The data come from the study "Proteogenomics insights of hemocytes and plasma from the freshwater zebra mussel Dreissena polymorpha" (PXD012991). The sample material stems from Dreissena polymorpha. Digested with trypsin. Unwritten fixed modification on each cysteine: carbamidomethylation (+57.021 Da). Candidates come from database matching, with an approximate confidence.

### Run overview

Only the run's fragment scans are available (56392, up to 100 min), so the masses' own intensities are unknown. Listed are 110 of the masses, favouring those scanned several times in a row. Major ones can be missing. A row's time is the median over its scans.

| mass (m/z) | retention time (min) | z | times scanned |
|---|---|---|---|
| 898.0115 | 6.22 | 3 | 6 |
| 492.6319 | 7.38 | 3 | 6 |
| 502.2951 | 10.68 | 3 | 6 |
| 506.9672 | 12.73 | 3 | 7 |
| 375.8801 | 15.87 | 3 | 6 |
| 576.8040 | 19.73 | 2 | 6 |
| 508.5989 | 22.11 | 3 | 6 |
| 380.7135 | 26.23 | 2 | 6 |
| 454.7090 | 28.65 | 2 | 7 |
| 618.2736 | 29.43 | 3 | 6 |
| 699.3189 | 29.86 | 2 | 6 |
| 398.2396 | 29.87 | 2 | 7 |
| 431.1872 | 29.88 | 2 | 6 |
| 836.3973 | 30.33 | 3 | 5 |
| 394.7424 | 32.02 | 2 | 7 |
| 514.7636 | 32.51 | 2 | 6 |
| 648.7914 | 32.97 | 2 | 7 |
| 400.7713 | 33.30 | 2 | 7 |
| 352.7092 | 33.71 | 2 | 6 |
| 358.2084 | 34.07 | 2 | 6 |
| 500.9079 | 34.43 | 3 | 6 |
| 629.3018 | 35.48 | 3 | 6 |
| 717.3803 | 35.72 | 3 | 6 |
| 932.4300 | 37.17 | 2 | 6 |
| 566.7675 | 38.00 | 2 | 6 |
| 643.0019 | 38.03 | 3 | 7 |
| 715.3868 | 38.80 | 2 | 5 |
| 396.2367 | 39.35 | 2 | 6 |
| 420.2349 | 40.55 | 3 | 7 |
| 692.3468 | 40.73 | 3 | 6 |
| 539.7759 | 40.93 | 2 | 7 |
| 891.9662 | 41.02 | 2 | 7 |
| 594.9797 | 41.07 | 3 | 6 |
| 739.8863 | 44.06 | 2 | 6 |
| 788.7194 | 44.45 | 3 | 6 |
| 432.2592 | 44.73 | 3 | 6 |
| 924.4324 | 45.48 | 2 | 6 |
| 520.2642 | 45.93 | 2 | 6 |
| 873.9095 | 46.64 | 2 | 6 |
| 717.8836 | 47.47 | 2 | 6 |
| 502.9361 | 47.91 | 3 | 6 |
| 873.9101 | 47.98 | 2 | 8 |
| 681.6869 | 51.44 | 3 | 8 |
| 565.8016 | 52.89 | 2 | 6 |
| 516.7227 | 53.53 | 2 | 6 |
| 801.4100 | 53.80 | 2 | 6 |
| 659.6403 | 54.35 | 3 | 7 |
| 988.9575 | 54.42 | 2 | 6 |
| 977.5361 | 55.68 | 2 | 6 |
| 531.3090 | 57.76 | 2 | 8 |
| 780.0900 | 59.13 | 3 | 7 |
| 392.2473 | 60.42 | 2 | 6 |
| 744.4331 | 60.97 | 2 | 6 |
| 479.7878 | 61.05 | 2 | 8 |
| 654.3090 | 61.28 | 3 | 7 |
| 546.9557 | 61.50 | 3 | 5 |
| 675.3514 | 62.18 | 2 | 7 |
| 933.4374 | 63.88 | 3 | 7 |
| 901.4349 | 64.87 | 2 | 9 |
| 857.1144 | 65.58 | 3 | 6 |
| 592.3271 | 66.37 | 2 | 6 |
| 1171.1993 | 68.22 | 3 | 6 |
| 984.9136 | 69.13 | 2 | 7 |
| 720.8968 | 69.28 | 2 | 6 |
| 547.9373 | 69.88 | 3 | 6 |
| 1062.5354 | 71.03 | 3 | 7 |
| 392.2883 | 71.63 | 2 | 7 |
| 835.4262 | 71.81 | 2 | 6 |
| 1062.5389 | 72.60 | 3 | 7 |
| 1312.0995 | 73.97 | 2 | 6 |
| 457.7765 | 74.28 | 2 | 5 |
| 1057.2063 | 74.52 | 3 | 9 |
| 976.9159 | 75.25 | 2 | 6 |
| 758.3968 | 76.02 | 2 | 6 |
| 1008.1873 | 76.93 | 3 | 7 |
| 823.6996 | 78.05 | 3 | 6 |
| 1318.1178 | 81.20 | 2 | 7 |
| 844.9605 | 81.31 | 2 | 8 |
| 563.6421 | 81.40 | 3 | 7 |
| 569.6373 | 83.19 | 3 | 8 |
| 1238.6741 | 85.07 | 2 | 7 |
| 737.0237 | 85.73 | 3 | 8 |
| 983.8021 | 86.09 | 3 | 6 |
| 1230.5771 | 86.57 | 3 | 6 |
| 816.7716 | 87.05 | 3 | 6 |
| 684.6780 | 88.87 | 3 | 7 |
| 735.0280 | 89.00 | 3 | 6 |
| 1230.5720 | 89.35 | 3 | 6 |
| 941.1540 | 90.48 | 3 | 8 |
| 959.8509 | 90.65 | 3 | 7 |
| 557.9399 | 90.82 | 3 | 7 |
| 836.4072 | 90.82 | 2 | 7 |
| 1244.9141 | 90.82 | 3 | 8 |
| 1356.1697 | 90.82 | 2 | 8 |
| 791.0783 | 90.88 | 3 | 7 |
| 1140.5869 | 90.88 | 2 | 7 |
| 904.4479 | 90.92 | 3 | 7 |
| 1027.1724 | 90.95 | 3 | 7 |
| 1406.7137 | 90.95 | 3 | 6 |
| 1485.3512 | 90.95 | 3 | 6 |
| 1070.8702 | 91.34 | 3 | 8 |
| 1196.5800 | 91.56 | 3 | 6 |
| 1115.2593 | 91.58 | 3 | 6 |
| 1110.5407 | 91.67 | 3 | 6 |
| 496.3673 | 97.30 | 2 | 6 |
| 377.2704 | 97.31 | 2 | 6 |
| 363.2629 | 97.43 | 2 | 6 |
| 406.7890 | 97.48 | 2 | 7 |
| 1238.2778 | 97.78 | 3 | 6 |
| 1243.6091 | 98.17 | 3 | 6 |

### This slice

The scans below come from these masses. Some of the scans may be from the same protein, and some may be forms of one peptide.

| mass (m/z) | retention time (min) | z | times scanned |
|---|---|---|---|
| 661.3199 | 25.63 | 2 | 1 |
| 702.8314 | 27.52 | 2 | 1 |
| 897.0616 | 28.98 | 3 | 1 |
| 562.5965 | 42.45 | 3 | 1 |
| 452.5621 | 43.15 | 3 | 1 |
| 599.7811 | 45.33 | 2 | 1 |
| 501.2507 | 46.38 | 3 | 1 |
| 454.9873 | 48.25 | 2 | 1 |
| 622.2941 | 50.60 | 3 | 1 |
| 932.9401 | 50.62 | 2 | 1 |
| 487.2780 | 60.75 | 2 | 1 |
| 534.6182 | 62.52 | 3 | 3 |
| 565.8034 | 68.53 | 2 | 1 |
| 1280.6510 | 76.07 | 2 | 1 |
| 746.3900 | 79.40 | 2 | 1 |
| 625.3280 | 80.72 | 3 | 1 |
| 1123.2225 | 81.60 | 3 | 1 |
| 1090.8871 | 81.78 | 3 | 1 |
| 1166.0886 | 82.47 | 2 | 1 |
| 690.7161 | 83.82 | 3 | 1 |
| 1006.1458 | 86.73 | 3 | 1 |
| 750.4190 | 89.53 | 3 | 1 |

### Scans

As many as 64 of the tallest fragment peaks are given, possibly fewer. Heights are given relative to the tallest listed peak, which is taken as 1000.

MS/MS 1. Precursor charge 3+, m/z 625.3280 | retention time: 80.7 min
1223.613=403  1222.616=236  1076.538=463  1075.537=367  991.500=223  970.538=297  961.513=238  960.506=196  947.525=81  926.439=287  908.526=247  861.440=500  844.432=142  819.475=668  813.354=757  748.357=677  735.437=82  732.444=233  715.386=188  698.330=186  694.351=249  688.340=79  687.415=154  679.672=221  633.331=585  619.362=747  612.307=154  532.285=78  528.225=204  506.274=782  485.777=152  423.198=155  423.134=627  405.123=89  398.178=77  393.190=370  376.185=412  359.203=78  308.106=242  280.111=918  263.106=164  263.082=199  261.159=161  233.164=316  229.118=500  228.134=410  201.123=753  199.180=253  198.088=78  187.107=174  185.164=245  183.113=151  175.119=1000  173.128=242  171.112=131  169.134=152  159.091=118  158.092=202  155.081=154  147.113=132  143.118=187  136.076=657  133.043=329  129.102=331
Hits: {"TGTMHGIDIQSLLLSMR selected as M+1": "99%"}
Labelled peaks: 175.119 [y1]; 506.274 [y4]; 813.354 [b8]; 619.362 [y5]; 819.475 [y7]; 393.190 [y3]; 926.439 [b9]; 732.444 [y6]; 528.225 [b5]; 158.092 [y1-17]; 698.330 [b7]; 423.198 [HGID internal]; 947.525 [y8]; 398.178 [b8-18^2+]

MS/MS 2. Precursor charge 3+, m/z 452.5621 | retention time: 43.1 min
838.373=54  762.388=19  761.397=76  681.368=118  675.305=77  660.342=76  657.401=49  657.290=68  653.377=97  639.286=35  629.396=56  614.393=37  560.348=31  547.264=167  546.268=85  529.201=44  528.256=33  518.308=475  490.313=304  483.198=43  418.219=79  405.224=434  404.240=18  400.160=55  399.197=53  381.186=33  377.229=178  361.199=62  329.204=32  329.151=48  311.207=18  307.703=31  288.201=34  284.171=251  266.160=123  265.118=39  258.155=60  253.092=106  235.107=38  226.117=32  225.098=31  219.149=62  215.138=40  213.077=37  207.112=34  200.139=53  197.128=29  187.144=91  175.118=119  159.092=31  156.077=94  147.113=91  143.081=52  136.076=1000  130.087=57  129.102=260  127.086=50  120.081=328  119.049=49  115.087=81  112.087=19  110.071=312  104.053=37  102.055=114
Hits: {"RTFLYEFDHK": "99%"}
Labelled peaks: 136.076 [imm. Y]; 518.308 [b4]; 405.224 [b3]; 120.081 [imm. F]; 110.071 [imm. H]; 490.313 [a4]; 129.102 [y1-18]; 284.171 [y2]; 377.229 [a3]; 266.160 [y2-18]; 681.368 [b5]; 102.055 [imm. E]; 253.092 [DH internal]; 653.377 [a5]; 147.113 [y1]; 546.268 [y4]; 675.305 [y5]; 657.290 [y5-18]; 258.155 [b2]; 130.087 [y1-17]; 400.160 [FDH internal]; 838.373 [y6]; 399.197 [y3]; 329.151 [y5-18^2+]; 529.201 [EFDH internal]; 381.186 [y3-18]; 528.256 [y4-18]; 225.098 [DH-28 internal]; 112.087 [imm. R-17]

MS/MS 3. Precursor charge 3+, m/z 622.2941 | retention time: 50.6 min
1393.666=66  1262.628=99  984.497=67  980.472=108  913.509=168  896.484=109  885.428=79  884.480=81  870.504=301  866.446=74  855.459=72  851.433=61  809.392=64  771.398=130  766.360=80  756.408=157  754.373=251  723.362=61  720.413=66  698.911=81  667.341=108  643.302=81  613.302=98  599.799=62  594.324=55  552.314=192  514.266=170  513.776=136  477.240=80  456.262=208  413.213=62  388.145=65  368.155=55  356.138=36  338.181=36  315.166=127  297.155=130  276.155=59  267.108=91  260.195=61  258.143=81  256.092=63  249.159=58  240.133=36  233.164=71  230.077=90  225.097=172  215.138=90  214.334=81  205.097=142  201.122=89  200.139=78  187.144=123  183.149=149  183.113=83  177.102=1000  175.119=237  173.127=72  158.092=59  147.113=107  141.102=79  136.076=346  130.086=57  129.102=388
Hits: {"ITLHEEQEMSDYTIR": "99%"}
Labelled peaks: 136.076 [imm. Y]; 754.373 [y6]; 175.119 [y1]; 552.314 [y4]; 187.144 [a2]; 667.341 [y5]; 980.472 [b8]; 215.138 [b2]; 885.428 [y7]; 851.433 [b7]; 723.362 [b6]; 158.092 [y1-17]; 594.324 [b5]

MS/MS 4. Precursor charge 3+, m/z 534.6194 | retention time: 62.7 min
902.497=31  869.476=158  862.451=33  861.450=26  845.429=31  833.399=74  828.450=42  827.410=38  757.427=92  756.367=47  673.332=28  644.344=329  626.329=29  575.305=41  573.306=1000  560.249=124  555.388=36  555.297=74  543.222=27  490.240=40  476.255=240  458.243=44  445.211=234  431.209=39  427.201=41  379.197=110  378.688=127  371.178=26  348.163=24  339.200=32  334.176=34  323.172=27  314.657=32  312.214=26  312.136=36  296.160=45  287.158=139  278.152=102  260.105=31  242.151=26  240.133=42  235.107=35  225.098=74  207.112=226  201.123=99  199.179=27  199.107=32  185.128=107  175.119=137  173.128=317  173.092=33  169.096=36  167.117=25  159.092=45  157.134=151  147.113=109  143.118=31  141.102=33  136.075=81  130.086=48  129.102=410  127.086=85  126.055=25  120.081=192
Hits: no confident match

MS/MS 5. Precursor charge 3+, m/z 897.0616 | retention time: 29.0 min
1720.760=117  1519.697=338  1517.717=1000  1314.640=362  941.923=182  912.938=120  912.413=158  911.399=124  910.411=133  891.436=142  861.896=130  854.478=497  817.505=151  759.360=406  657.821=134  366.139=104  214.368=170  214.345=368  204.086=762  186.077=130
Hits: unidentified

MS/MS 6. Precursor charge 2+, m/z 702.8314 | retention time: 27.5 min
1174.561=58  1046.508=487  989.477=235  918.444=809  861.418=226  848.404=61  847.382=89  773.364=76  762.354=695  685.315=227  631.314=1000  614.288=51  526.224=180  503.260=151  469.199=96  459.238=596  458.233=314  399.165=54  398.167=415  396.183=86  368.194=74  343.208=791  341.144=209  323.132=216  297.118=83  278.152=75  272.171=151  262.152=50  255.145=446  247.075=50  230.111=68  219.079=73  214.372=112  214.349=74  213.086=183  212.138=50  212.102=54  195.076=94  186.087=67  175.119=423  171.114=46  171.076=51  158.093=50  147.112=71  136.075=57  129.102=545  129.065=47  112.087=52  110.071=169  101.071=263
Hits: {"ETQGAGVMPNGTSR": "99%"}
Labelled peaks: 631.314 [y6]; 918.444 [y9]; 762.354 [y7]; 1046.508 [y11]; 175.119 [y1]; 398.167 [b4-18]; 101.071 [imm. Q]; 989.477 [y10]; 861.418 [y8]; 341.144 [b3-18]; 213.086 [b2-18]; 526.224 [b6-18]; 469.199 [b5-18]; 230.111 [TQ internal]; 186.087 [QG internal]; 1174.561 [y12]; 212.102 [PN internal]; 112.087 [imm. R-17]; 614.288 [y6-17]; 262.152 [y2]; 158.093 [y1-17]; 129.065 [GA internal]

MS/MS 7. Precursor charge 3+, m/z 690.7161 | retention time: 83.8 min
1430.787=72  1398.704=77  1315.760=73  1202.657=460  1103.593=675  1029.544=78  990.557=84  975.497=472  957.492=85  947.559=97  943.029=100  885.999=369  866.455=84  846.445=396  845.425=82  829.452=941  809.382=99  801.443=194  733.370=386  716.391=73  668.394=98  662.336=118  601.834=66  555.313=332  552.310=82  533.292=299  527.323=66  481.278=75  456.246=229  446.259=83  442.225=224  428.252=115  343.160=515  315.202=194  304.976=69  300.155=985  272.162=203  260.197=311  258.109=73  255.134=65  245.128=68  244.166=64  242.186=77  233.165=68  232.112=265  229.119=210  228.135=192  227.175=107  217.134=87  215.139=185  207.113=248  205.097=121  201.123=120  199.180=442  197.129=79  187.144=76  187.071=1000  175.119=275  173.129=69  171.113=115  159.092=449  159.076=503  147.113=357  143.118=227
Hits: {"GELLGGLDIVKELAESGELK": "99%"}
Labelled peaks: 187.071 [b2]; 300.155 [b3]; 829.452 [y16^2+]; 1103.593 [y10]; 343.160 [GGLD internal]; 159.076 [a2]; 975.497 [y9]; 1202.657 [y11]; 199.180 [LL-28 internal]; 846.445 [y8]; 733.370 [y7]; 885.999 [y17^2+]; 147.113 [y1]; 260.197 [y2]; 533.292 [y5]; 143.118 [LG-28 internal]; 229.119 [LD internal]; 272.162 [a3]; 228.135 [LGG internal]; 201.123 [LD-28 internal]; 662.336 [y6]; 428.252 [y4-18]; 171.113 [LG internal]; 227.175 [LL internal]; 957.492 [y9-18]; 446.259 [y4]; 242.186 [y2-18]; 1315.760 [y12]; 1430.787 [y13]; 601.834 [y11^2+]

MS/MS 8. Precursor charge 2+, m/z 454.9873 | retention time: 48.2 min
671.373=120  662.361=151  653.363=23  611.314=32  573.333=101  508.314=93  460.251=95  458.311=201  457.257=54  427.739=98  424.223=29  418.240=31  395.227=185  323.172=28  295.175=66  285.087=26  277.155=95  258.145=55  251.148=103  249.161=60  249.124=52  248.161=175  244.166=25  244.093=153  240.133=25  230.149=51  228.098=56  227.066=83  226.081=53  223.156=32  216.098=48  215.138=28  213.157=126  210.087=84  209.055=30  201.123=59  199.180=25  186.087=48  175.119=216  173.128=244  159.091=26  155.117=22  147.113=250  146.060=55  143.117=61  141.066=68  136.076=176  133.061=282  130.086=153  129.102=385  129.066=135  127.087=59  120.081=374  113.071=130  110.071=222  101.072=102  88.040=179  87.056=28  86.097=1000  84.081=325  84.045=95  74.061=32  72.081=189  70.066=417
Hits: unknown

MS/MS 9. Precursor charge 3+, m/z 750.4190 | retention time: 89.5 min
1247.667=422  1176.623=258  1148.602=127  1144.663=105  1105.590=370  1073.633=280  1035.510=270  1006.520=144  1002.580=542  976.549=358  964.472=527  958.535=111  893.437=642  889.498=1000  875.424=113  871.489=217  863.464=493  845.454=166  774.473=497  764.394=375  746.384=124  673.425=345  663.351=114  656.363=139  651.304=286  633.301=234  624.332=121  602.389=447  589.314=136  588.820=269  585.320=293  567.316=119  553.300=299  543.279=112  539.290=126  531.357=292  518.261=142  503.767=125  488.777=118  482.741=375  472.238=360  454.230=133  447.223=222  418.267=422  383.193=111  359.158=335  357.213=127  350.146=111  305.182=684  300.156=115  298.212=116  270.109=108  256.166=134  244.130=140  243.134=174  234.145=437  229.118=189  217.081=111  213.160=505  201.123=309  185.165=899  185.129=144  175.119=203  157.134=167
Hits: {"VLPDHTSLLEAALDTAALIASK": "99%"}
Labelled peaks: 889.498 [y9]; 185.165 [a2]; 305.182 [y3]; 1002.580 [y10]; 213.160 [b2]; 774.473 [y8]; 863.464 [b8]; 602.389 [y6]; 234.145 [y2]; 418.267 [y4]; 1247.667 [b12]; 1105.590 [b10]; 976.549 [b9]; 673.425 [y7]; 359.158 [DTAA internal]; 201.123 [y4-17^2+]; 553.300 [b10^2+]; 531.357 [y5]; 1073.633 [y11]; 588.820 [b11^2+]; 1176.623 [b11]; 871.489 [y9-18]; 229.118 [LD internal]; 243.134 [LE internal]; 157.134 [AL-28 internal]; 845.454 [b8-18]; 185.129 [AL internal]; 244.130 [TAA internal]; 256.166 [AAL internal]; 357.213 [TAAL internal]; 624.332 [b12^2+]; 488.777 [b9^2+]; 298.212 [ALI internal]; 300.156 [ALD internal]; 663.351 [b6]; 958.535 [b9-18]; 350.146 [PDH internal]; 217.081 [DT internal]; 1144.663 [y12]

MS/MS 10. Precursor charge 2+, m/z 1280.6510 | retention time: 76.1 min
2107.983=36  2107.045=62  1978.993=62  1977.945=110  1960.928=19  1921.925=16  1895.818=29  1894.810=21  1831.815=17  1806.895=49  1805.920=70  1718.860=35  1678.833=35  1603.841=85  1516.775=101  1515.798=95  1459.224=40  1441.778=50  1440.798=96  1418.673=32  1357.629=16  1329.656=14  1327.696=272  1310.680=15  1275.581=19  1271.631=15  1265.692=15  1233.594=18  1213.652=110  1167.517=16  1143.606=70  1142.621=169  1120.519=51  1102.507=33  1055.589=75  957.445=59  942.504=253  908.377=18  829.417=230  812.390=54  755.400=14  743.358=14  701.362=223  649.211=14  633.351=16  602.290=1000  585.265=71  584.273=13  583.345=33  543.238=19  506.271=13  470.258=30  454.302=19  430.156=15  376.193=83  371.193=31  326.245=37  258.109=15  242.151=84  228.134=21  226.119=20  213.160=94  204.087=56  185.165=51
Hits: {"VILQEGDSDYINASIIQVPESNR": "99%"}
Labelled peaks: 602.290 [y5]; 1327.696 [y12]; 942.504 [y8]; 829.417 [y7]; 701.362 [y6]; 1142.621 [y10]; 1977.945 [y18]; 1213.652 [y11]; 1440.798 [y13]; 213.160 [b2]; 1603.841 [y14]; 242.151 [LQ internal]; 376.193 [y3]; 1055.589 [y9]; 585.265 [y5-17]; 1805.920 [y16]; 957.445 [b9]; 812.390 [y7-17]; 185.165 [a2]; 1120.519 [b10]; 326.245 [b3]; 1718.860 [y15]; 583.345 [b5]; 1102.507 [b10-18]; 1418.673 [b13]; 371.193 [LQE internal]; 228.134 [IN internal]; 1960.928 [y18-17]; 454.302 [b4]; 1233.594 [b11]; 258.109 [QE internal]; 1310.680 [y12-17]; 430.156 [QEGD internal]; 1271.631 [prec-18^2+]; 755.400 [b7]; 1329.656 [b12-18]; 584.273 [y5-18]

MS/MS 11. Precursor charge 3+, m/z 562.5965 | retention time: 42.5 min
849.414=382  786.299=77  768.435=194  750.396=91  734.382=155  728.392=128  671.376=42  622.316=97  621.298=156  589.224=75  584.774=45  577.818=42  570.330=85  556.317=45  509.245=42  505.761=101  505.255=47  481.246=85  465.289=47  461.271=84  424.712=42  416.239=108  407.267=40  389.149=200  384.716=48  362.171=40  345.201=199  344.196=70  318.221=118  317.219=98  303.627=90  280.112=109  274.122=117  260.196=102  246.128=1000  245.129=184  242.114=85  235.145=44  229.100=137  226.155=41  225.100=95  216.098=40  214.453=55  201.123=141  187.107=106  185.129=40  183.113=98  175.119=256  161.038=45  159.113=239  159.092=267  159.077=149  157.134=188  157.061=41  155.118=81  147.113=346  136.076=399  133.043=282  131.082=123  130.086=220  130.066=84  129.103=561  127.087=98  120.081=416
Hits: {"CFSHGQSNPTYFIK": "99%"}
Labelled peaks: 129.103 [y1-18]; 120.081 [imm. F]; 136.076 [imm. Y]; 147.113 [y1]; 133.043 [a1]; 130.086 [y1-17]; 768.435 [y6]; 280.112 [a2]; 260.196 [y2]; 570.330 [y4]; 786.299 [b7-18]; 589.224 [b5]; 384.716 [y6^2+]; 671.376 [y5]; 362.171 [PTY internal]; 407.267 [y3]

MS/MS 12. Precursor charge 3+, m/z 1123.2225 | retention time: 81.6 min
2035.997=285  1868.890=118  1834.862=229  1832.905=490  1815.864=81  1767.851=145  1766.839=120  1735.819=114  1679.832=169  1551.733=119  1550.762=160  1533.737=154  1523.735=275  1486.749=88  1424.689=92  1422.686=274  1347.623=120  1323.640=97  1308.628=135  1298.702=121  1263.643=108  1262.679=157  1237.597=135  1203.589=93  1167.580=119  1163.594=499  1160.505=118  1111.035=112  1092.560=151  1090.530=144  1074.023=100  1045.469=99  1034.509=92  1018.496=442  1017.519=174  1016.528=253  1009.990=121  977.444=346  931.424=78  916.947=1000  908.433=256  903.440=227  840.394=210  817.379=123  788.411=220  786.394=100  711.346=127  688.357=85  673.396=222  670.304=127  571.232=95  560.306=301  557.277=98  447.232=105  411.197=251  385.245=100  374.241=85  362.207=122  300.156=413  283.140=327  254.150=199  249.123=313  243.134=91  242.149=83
Hits: {"TFLSGSLQEALGQPATSGVSQAFIHEYTNWK": "99%"}
Labelled peaks: 1018.496 [y18^2+]; 977.444 [y7]; 283.140 [GQP internal]; 249.123 [b2]; 2035.997 [y18]; 1523.735 [y12]; 1422.686 [y26-18^2+]; 840.394 [y6]; 1679.832 [y14]; 1767.851 [y15 M+1]; 1090.530 [y8]; 1237.597 [y9]; 1308.628 [y10]; 711.346 [y5]; 362.207 [b3]; 1009.990 [y18-17^2+]; 1766.839 [y15]; 1167.580 [y21^2+]; 1111.035 [y20^2+]; 447.232 [y3]; 1074.023 [y19-17^2+]; 1034.509 [b10]; 688.357 [b7-18]; 242.149 [ALG internal]

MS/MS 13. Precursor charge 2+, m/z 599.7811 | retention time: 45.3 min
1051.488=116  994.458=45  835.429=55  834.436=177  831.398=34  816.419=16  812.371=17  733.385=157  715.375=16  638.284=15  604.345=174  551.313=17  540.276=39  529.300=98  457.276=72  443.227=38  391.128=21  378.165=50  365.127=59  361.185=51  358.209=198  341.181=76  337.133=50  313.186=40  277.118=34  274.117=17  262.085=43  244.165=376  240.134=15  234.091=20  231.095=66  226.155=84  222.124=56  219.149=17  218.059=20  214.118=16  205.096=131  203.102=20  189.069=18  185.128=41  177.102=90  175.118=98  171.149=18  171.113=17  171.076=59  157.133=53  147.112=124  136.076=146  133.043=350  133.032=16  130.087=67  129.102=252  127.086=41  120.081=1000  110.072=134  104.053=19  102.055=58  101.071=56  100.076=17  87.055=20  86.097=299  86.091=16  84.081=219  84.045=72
Hits: {"FGCTEFVNPK": "99%"}
Labelled peaks: 120.081 [imm. F]; 244.165 [y2]; 133.043 [imm. C(cam)]; 129.102 [y1-18]; 84.081 [imm. K-17]; 358.209 [y3]; 834.436 [y7]; 604.345 [y5]; 733.385 [y6]; 205.096 [b2]; 147.112 [y1]; 1051.488 [y9]; 177.102 [a2]; 226.155 [y2-18]; 341.181 [y3-17]; 84.045 [imm. E-18]; 457.276 [y4]; 130.087 [y1-17]; 231.095 [TE internal]; 365.127 [b3]; 102.055 [imm. E]; 361.185 [FVN internal]; 378.165 [TEF internal]; 337.133 [a3]; 994.458 [y8]; 262.085 [CT internal]; 277.118 [EF internal]; 391.128 [CTE internal]; 87.055 [imm. N]; 218.059 [GC internal]; 234.091 [CT-28 internal]; 203.102 [TE-28 internal]; 715.375 [y6-18]; 214.118 [VN internal]; 816.419 [y7-18]

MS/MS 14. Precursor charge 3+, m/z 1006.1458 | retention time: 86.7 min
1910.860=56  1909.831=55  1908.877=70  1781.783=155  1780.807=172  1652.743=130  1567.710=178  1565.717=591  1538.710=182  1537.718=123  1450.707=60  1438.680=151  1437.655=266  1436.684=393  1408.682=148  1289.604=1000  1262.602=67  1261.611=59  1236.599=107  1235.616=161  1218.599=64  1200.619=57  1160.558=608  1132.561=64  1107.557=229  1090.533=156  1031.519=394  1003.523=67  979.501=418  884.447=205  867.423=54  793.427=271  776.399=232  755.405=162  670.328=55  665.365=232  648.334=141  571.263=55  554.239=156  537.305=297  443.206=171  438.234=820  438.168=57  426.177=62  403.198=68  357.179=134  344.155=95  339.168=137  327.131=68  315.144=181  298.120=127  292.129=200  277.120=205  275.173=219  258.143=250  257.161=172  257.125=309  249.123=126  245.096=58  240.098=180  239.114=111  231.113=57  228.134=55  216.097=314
Hits: {"(+43.01)-VSQIEREFEEFESQQQWQQVYQK": "30%"}
Labelled peaks: 438.234 [y3]; 979.501 [y7]; 537.305 [y4]; 793.427 [y6]; 1437.655 [b11]; 258.143 [y2-17]; 776.399 [y6-17]; 665.365 [y5]; 1107.557 [y8]; 275.173 [y2]; 257.161 [y2-18]; 443.206 [QQW internal]; 1235.616 [y9]; 1090.533 [y8-17]; 1781.783 [b14]; 648.334 [y5-17]; 344.155 [SQQ internal]; 1218.599 [y9-17]; 1450.707 [y11]; 1909.831 [b15]; 571.263 [QQQW internal]; 867.423 [b7-18]

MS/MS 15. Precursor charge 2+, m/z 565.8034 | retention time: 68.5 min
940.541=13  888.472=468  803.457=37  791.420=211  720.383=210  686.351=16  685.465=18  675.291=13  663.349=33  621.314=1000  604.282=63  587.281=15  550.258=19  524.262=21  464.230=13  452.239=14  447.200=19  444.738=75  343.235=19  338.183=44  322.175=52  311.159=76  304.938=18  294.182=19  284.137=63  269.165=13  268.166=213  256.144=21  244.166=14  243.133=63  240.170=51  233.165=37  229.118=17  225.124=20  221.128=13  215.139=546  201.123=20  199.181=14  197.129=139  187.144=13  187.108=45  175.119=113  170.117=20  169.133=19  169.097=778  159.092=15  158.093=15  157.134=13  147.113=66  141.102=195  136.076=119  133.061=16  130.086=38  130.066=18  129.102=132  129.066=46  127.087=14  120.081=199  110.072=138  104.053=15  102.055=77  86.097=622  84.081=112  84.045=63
Hits: {"EIPAVPWYR": "99%"}
Labelled peaks: 621.314 [y4]; 169.097 [PA internal]; 86.097 [imm. L/I]; 215.139 [a2]; 888.472 [y7]; 268.166 [PAV internal]; 791.420 [y6]; 720.383 [y5]; 141.102 [PA-28 internal]; 197.129 [VP internal]; 136.076 [imm. Y]; 175.119 [y1]; 102.055 [a1]; 311.159 [y4^2+]; 444.738 [y7^2+]; 284.137 [PW internal]; 243.133 [b2]; 604.282 [y4-17]; 84.045 [imm. E-18]; 322.175 [b3-18]; 338.183 [y2]; 524.262 [y3]; 256.144 [PW-28 internal]; 225.124 [b2-18]; 169.133 [VP-28 internal]; 447.200 [PWY internal]; 158.093 [y1-17]; 159.092 [imm. W]

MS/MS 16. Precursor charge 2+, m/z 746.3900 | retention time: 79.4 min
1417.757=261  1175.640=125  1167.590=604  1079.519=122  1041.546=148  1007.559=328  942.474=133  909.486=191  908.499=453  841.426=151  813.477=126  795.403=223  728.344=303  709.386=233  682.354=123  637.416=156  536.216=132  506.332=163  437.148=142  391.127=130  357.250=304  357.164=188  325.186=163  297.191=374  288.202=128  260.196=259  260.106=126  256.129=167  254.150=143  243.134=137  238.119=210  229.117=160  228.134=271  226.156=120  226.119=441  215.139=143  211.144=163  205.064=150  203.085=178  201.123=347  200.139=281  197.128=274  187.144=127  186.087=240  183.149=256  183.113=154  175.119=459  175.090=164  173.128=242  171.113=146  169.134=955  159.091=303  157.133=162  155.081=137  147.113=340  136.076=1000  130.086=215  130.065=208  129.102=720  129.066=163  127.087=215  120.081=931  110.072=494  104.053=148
Hits: {"AGPVCVICEFVLK": "99%"}
Labelled peaks: 120.081 [imm. F]; 129.102 [y1-18]; 1167.590 [y9]; 908.499 [y7]; 226.119 [b3]; 297.191 [a4]; 147.113 [y1]; 1007.559 [y8]; 260.196 [y2]; 795.403 [y6]; 130.086 [y1-17]; 506.332 [y4]; 129.066 [b2]; 325.186 [b4]; 254.150 [GPV internal]; 437.148 [CEF internal]; 536.216 [CEFV internal]; 682.354 [y11^2+]

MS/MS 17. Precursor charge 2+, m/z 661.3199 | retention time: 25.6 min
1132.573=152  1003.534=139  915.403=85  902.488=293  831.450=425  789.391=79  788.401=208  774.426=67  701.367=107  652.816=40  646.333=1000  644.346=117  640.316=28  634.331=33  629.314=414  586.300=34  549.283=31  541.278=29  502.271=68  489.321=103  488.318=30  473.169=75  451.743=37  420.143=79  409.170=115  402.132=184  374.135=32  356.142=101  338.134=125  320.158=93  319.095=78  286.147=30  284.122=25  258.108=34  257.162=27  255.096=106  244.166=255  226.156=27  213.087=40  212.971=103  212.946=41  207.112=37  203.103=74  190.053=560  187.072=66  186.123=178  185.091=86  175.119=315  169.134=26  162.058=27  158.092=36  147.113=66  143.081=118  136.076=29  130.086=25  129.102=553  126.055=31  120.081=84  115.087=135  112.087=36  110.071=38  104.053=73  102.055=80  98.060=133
Hits: {"(+42.01)-M(+15.99)ETAGKPITCR": "90%"}
Labelled peaks: 646.333 [y5]; 190.053 [b1]; 831.450 [y7]; 629.314 [prec-64^2+]; 175.119 [y1]; 902.488 [y8]; 402.132 [b3-18]; 186.123 [GK internal]; 1132.573 [y10]; 1003.534 [y9]; 255.096 [b2-64]; 356.142 [b3-64]; 102.055 [imm. E]; 420.143 [b3]; 319.095 [b2]; 473.169 [b4-18]; 104.053 [imm. M]; 502.271 [y9^2+]; 774.426 [y6]; 451.743 [y8^2+]; 158.092 [y1-17]; 112.087 [imm. R-17]; 549.283 [y4]; 257.162 [AGK internal]; 162.058 [a1]; 226.156 [KP internal]

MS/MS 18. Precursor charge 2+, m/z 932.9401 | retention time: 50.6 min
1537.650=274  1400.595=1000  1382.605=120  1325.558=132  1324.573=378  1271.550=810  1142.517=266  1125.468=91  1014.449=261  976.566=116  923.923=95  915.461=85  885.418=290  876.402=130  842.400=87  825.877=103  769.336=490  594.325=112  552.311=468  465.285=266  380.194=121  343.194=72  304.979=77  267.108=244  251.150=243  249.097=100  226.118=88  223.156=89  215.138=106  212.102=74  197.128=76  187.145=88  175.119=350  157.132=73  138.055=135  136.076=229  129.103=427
The same neutral mass as scan 3, in a different charge state and at about the same time. Recurring here: that scan's b2, b5, y1, y4 and y7.
Hits: {"ITLHEEQEMSDYTIR": "99%"}
Labelled peaks: 1400.595 [y11]; 1271.550 [y10]; 769.336 [y12^2+]; 552.311 [y4]; 175.119 [y1]; 885.418 [y7]; 1537.650 [y12]; 1142.517 [y9]; 465.285 [b4]; 1014.449 [y8]; 267.108 [HE internal]; 251.150 [LH internal]; 136.076 [imm. Y]; 876.402 [y14^2+]; 380.194 [LHE internal]; 1382.605 [y11-18]; 594.325 [b5]; 215.138 [b2]; 825.877 [y13^2+]; 249.097 [HE-18 internal]; 923.923 [prec-18^2+]; 1125.468 [y9-17]; 223.156 [LH-28 internal]; 187.145 [a2]; 197.128 [b2-18]

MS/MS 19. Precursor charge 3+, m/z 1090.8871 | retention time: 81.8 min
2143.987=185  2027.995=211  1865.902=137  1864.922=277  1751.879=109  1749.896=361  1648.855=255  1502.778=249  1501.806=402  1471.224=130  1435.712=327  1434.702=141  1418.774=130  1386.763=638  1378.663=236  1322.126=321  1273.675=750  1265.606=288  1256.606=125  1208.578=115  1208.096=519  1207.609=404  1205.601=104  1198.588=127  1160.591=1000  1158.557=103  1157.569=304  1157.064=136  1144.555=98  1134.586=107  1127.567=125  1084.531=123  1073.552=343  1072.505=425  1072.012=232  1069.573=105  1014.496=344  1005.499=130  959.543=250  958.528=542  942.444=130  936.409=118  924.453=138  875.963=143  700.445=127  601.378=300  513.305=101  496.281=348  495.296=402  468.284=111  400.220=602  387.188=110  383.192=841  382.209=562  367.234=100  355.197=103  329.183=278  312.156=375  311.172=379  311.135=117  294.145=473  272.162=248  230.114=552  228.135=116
Hits: {"QTVAILNDTGIDYDTFDILSDEEVRQGLK selected as M+2": "99%"}
Labelled peaks: 1160.591 [y10]; 383.192 [b4-17]; 1273.675 [y11]; 1386.763 [y12]; 400.220 [b4]; 382.209 [b4-18]; 230.114 [b2]; 958.528 [y8]; 1072.505 [y18^2+ M+1]; 1207.609 [y21^2+]; 495.296 [b5-18]; 1501.806 [y13]; 311.172 [b3-18]; 312.156 [b3-17]; 1749.896 [y15]; 496.281 [b5-17]; 1014.496 [y17^2+]; 1073.552 [y9]; 1322.126 [y23^2+]; 1157.569 [y20^2+ M+1]; 601.378 [y5]; 329.183 [b3]; 1864.922 [y16]; 1648.855 [y14]; 272.162 [TVA internal]; 1378.663 [y24^2+]; 1072.012 [y18^2+]; 2027.995 [y17]; 924.453 [y16-17^2+]; 1157.064 [y20^2+]; 1005.499 [y17-18^2+]; 1198.588 [y21-18^2+]; 700.445 [y6]; 1256.606 [y22-17^2+]; 1084.531 [prec-17^3+]; 228.135 [LN internal]; 387.188 [DTGI internal]; 513.305 [b5]

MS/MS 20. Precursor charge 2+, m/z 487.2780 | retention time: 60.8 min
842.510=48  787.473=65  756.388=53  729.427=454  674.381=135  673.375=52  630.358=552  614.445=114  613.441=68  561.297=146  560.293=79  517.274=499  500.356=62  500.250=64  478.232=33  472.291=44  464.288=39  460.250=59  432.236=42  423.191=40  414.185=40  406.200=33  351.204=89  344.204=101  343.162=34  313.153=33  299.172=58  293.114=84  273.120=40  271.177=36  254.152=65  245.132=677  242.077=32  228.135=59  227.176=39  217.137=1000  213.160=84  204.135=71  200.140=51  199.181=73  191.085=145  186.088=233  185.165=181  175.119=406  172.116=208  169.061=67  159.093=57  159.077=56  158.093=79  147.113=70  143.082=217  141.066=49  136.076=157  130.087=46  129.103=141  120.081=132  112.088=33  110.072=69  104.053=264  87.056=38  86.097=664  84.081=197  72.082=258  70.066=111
Hits: {"MLVIGGLDR": "99%"}
Labelled peaks: 217.137 [a2]; 245.132 [b2]; 86.097 [imm. L/I]; 630.358 [y6]; 517.274 [y5]; 729.427 [y7]; 175.119 [y1]; 104.053 [imm. M]; 72.082 [imm. V]; 185.165 [LV-28 internal]; 344.204 [b3]; 213.160 [LV internal]; 158.093 [y1-17]; 500.250 [y5-17]; 228.135 [IGG internal]; 460.250 [y4]; 842.510 [y8]; 273.120 [y2-17]; 343.162 [GGLD internal]; 112.088 [imm. R-17]

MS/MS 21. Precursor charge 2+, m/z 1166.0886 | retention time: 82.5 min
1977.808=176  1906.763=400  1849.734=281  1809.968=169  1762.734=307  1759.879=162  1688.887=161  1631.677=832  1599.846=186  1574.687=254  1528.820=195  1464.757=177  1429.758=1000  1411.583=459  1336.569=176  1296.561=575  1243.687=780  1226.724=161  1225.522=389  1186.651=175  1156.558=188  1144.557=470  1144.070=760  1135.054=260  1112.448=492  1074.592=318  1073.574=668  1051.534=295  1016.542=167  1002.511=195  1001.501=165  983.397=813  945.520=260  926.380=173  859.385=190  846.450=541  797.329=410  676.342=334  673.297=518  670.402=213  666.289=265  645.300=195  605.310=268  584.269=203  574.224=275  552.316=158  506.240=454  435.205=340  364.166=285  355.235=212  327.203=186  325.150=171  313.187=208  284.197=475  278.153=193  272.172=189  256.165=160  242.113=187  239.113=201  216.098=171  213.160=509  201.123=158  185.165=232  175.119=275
Hits: {"VEPGSTCAVWGLGAVGLAVAAGCK selected as M+1": "99%"}
Labelled peaks: 1429.758 [y15]; 1243.687 [y14]; 1073.574 [y12]; 846.450 [y9]; 284.197 [LAV internal]; 506.240 [y5]; 435.205 [y4]; 676.342 [y7]; 1051.534 [y22^2+]; 364.166 [y3]; 574.224 [PGSTCA internal]; 605.310 [y6]; 945.520 [y10]; 355.235 [LAVA internal]; 313.187 [AVAA internal]; 1528.820 [y16]; 1156.558 [prec-18^2+]; 242.113 [PGS internal]; 1599.846 [y17]; 1186.651 [y13]; 1016.542 [y11]; 1759.879 [y18]; 201.123 [a2]

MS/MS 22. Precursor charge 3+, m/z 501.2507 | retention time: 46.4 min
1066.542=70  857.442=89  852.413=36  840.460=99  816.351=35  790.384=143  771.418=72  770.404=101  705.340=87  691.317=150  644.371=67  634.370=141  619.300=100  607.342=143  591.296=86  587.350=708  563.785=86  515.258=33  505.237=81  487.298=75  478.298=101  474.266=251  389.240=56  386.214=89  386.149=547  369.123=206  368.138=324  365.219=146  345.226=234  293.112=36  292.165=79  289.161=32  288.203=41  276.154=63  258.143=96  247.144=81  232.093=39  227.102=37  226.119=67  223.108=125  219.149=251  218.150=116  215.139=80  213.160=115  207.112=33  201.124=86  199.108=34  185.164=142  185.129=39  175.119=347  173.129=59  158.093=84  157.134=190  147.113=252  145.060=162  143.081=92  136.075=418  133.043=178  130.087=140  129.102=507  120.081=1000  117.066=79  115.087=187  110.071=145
Hits: {"FVEPEEHFQAIR": "99%"}
Labelled peaks: 120.081 [imm. F]; 175.119 [y1]; 219.149 [a2]; 110.071 [imm. H]; 634.370 [y5]; 619.300 [y10-18^2+]; 386.214 [y6^2+]; 563.785 [y9^2+]; 158.093 [y1-17]; 247.144 [b2]; 487.298 [y4]; 771.418 [y6]; 288.203 [y2]; 515.258 [y8^2+]

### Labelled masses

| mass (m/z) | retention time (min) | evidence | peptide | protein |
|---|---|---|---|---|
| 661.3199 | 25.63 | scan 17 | (+42.01)-M(+15.99)ETAGKPITCR | S-(hydroxymethyl)glutathione dehydrogenase (A0A9D4M778) |
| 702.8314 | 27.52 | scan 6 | ETQGAGVMPNGTSR | S-(hydroxymethyl)glutathione dehydrogenase (A0A9D4M778) |
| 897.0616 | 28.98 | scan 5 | unknown | - |
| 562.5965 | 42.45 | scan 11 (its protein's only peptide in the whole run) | CFSHGQSNPTYFIK | Aminoglycoside phosphotransferase domain-containing protein (A0A9D4DQD2) (rests on one peptide) |
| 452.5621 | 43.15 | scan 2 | RTFLYEFDHK | Carboxylic ester hydrolase (A0A9D4HTY9) |
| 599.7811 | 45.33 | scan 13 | FGCTEFVNPK | S-(hydroxymethyl)glutathione dehydrogenase (A0A9D4M778) |
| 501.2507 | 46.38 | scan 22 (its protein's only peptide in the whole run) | FVEPEEHFQAIR | Piezo-type mechanosensitive ion channel component (A0A9D4DY65) (rests on one peptide) |
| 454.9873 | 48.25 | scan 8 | unknown | - |
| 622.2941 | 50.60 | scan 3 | ITLHEEQEMSDYTIR | protein-tyrosine-phosphatase (A0A9D4EEL6) |
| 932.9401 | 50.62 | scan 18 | ITLHEEQEMSDYTIR | protein-tyrosine-phosphatase (A0A9D4EEL6) |
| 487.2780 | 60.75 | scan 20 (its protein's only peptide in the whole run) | MLVIGGLDR | Aminoacyl-transfer RNA synthetases class-II family profile domain-containing protein (A0A9D4IBH5) (rests on one peptide) |
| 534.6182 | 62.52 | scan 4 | unknown | - |
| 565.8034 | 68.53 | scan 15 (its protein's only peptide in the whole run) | EIPAVPWYR | Transmembrane 9 superfamily member (A0A9D4I5C3) (rests on one peptide) |
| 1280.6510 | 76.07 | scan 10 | VILQEGDSDYINASIIQVPESNR | protein-tyrosine-phosphatase (A0A9D4EEL6) |
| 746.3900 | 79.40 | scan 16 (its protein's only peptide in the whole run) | AGPVCVICEFVLK | Pulmonary surfactant-associated protein B (A0A9D4LRY6) (rests on one peptide) |
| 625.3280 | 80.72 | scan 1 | TGTMHGIDIQSLLLSMR selected as M+1 | protein-tyrosine-phosphatase (A0A9D4EEL6) |
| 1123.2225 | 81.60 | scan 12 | TFLSGSLQEALGQPATSGVSQAFIHEYTNWK | Carboxylic ester hydrolase (A0A9D4HTY9) |
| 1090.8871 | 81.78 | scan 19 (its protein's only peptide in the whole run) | QTVAILNDTGIDYDTFDILSDEEVRQGLK selected as M+2 | Thioredoxin domain-containing protein (A0A9D4BTD9) (rests on one peptide) |
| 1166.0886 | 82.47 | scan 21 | VEPGSTCAVWGLGAVGLAVAAGCK selected as M+1 | S-(hydroxymethyl)glutathione dehydrogenase (A0A9D4M778) |
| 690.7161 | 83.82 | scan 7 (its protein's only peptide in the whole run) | GELLGGLDIVKELAESGELK | Thioredoxin domain-containing protein (A0A9D4BTD9) (rests on one peptide) |
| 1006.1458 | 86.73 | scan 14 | (+43.01)-VSQIEREFEEFESQQQWQQVYQK (only a guess) | protein-tyrosine-phosphatase (A0A9D4EEL6), if the peptide is right |
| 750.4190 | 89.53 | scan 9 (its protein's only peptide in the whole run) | VLPDHTSLLEAALDTAALIASK | Delta(3,5)-Delta(2,4)-dienoyl-CoA isomerase, mitochondrial (A0A9D4KV90) (rests on one peptide) |

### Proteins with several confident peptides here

- Scans 1, 3, 10 and 18: 3 peptides of protein-tyrosine-phosphatase (DPMN_179761, A0A9D4EEL6). These scans cover residues 65-87, 153-167 and 249-265 of its 528 residues. Scan 14 may belong here too.
- Scans 2 and 12: 2 peptides of Carboxylic ester hydrolase (DPMN_055326, A0A9D4HTY9). These scans cover residues 380-410 and 452-461 of its 624 residues.
- Scans 6, 13, 17 and 21: 4 peptides of S-(hydroxymethyl)glutathione dehydrogenase (DPMN_032745, A0A9D4M778). These scans cover residues 1-11, 118-131, 191-214 and 237-246 of its 377 residues.
- Scans 7 and 19: 2 peptides of Thioredoxin domain-containing protein (DPMN_067143, A0A9D4BTD9). These scans cover residues 200-219 and 259-287 of its 328 residues.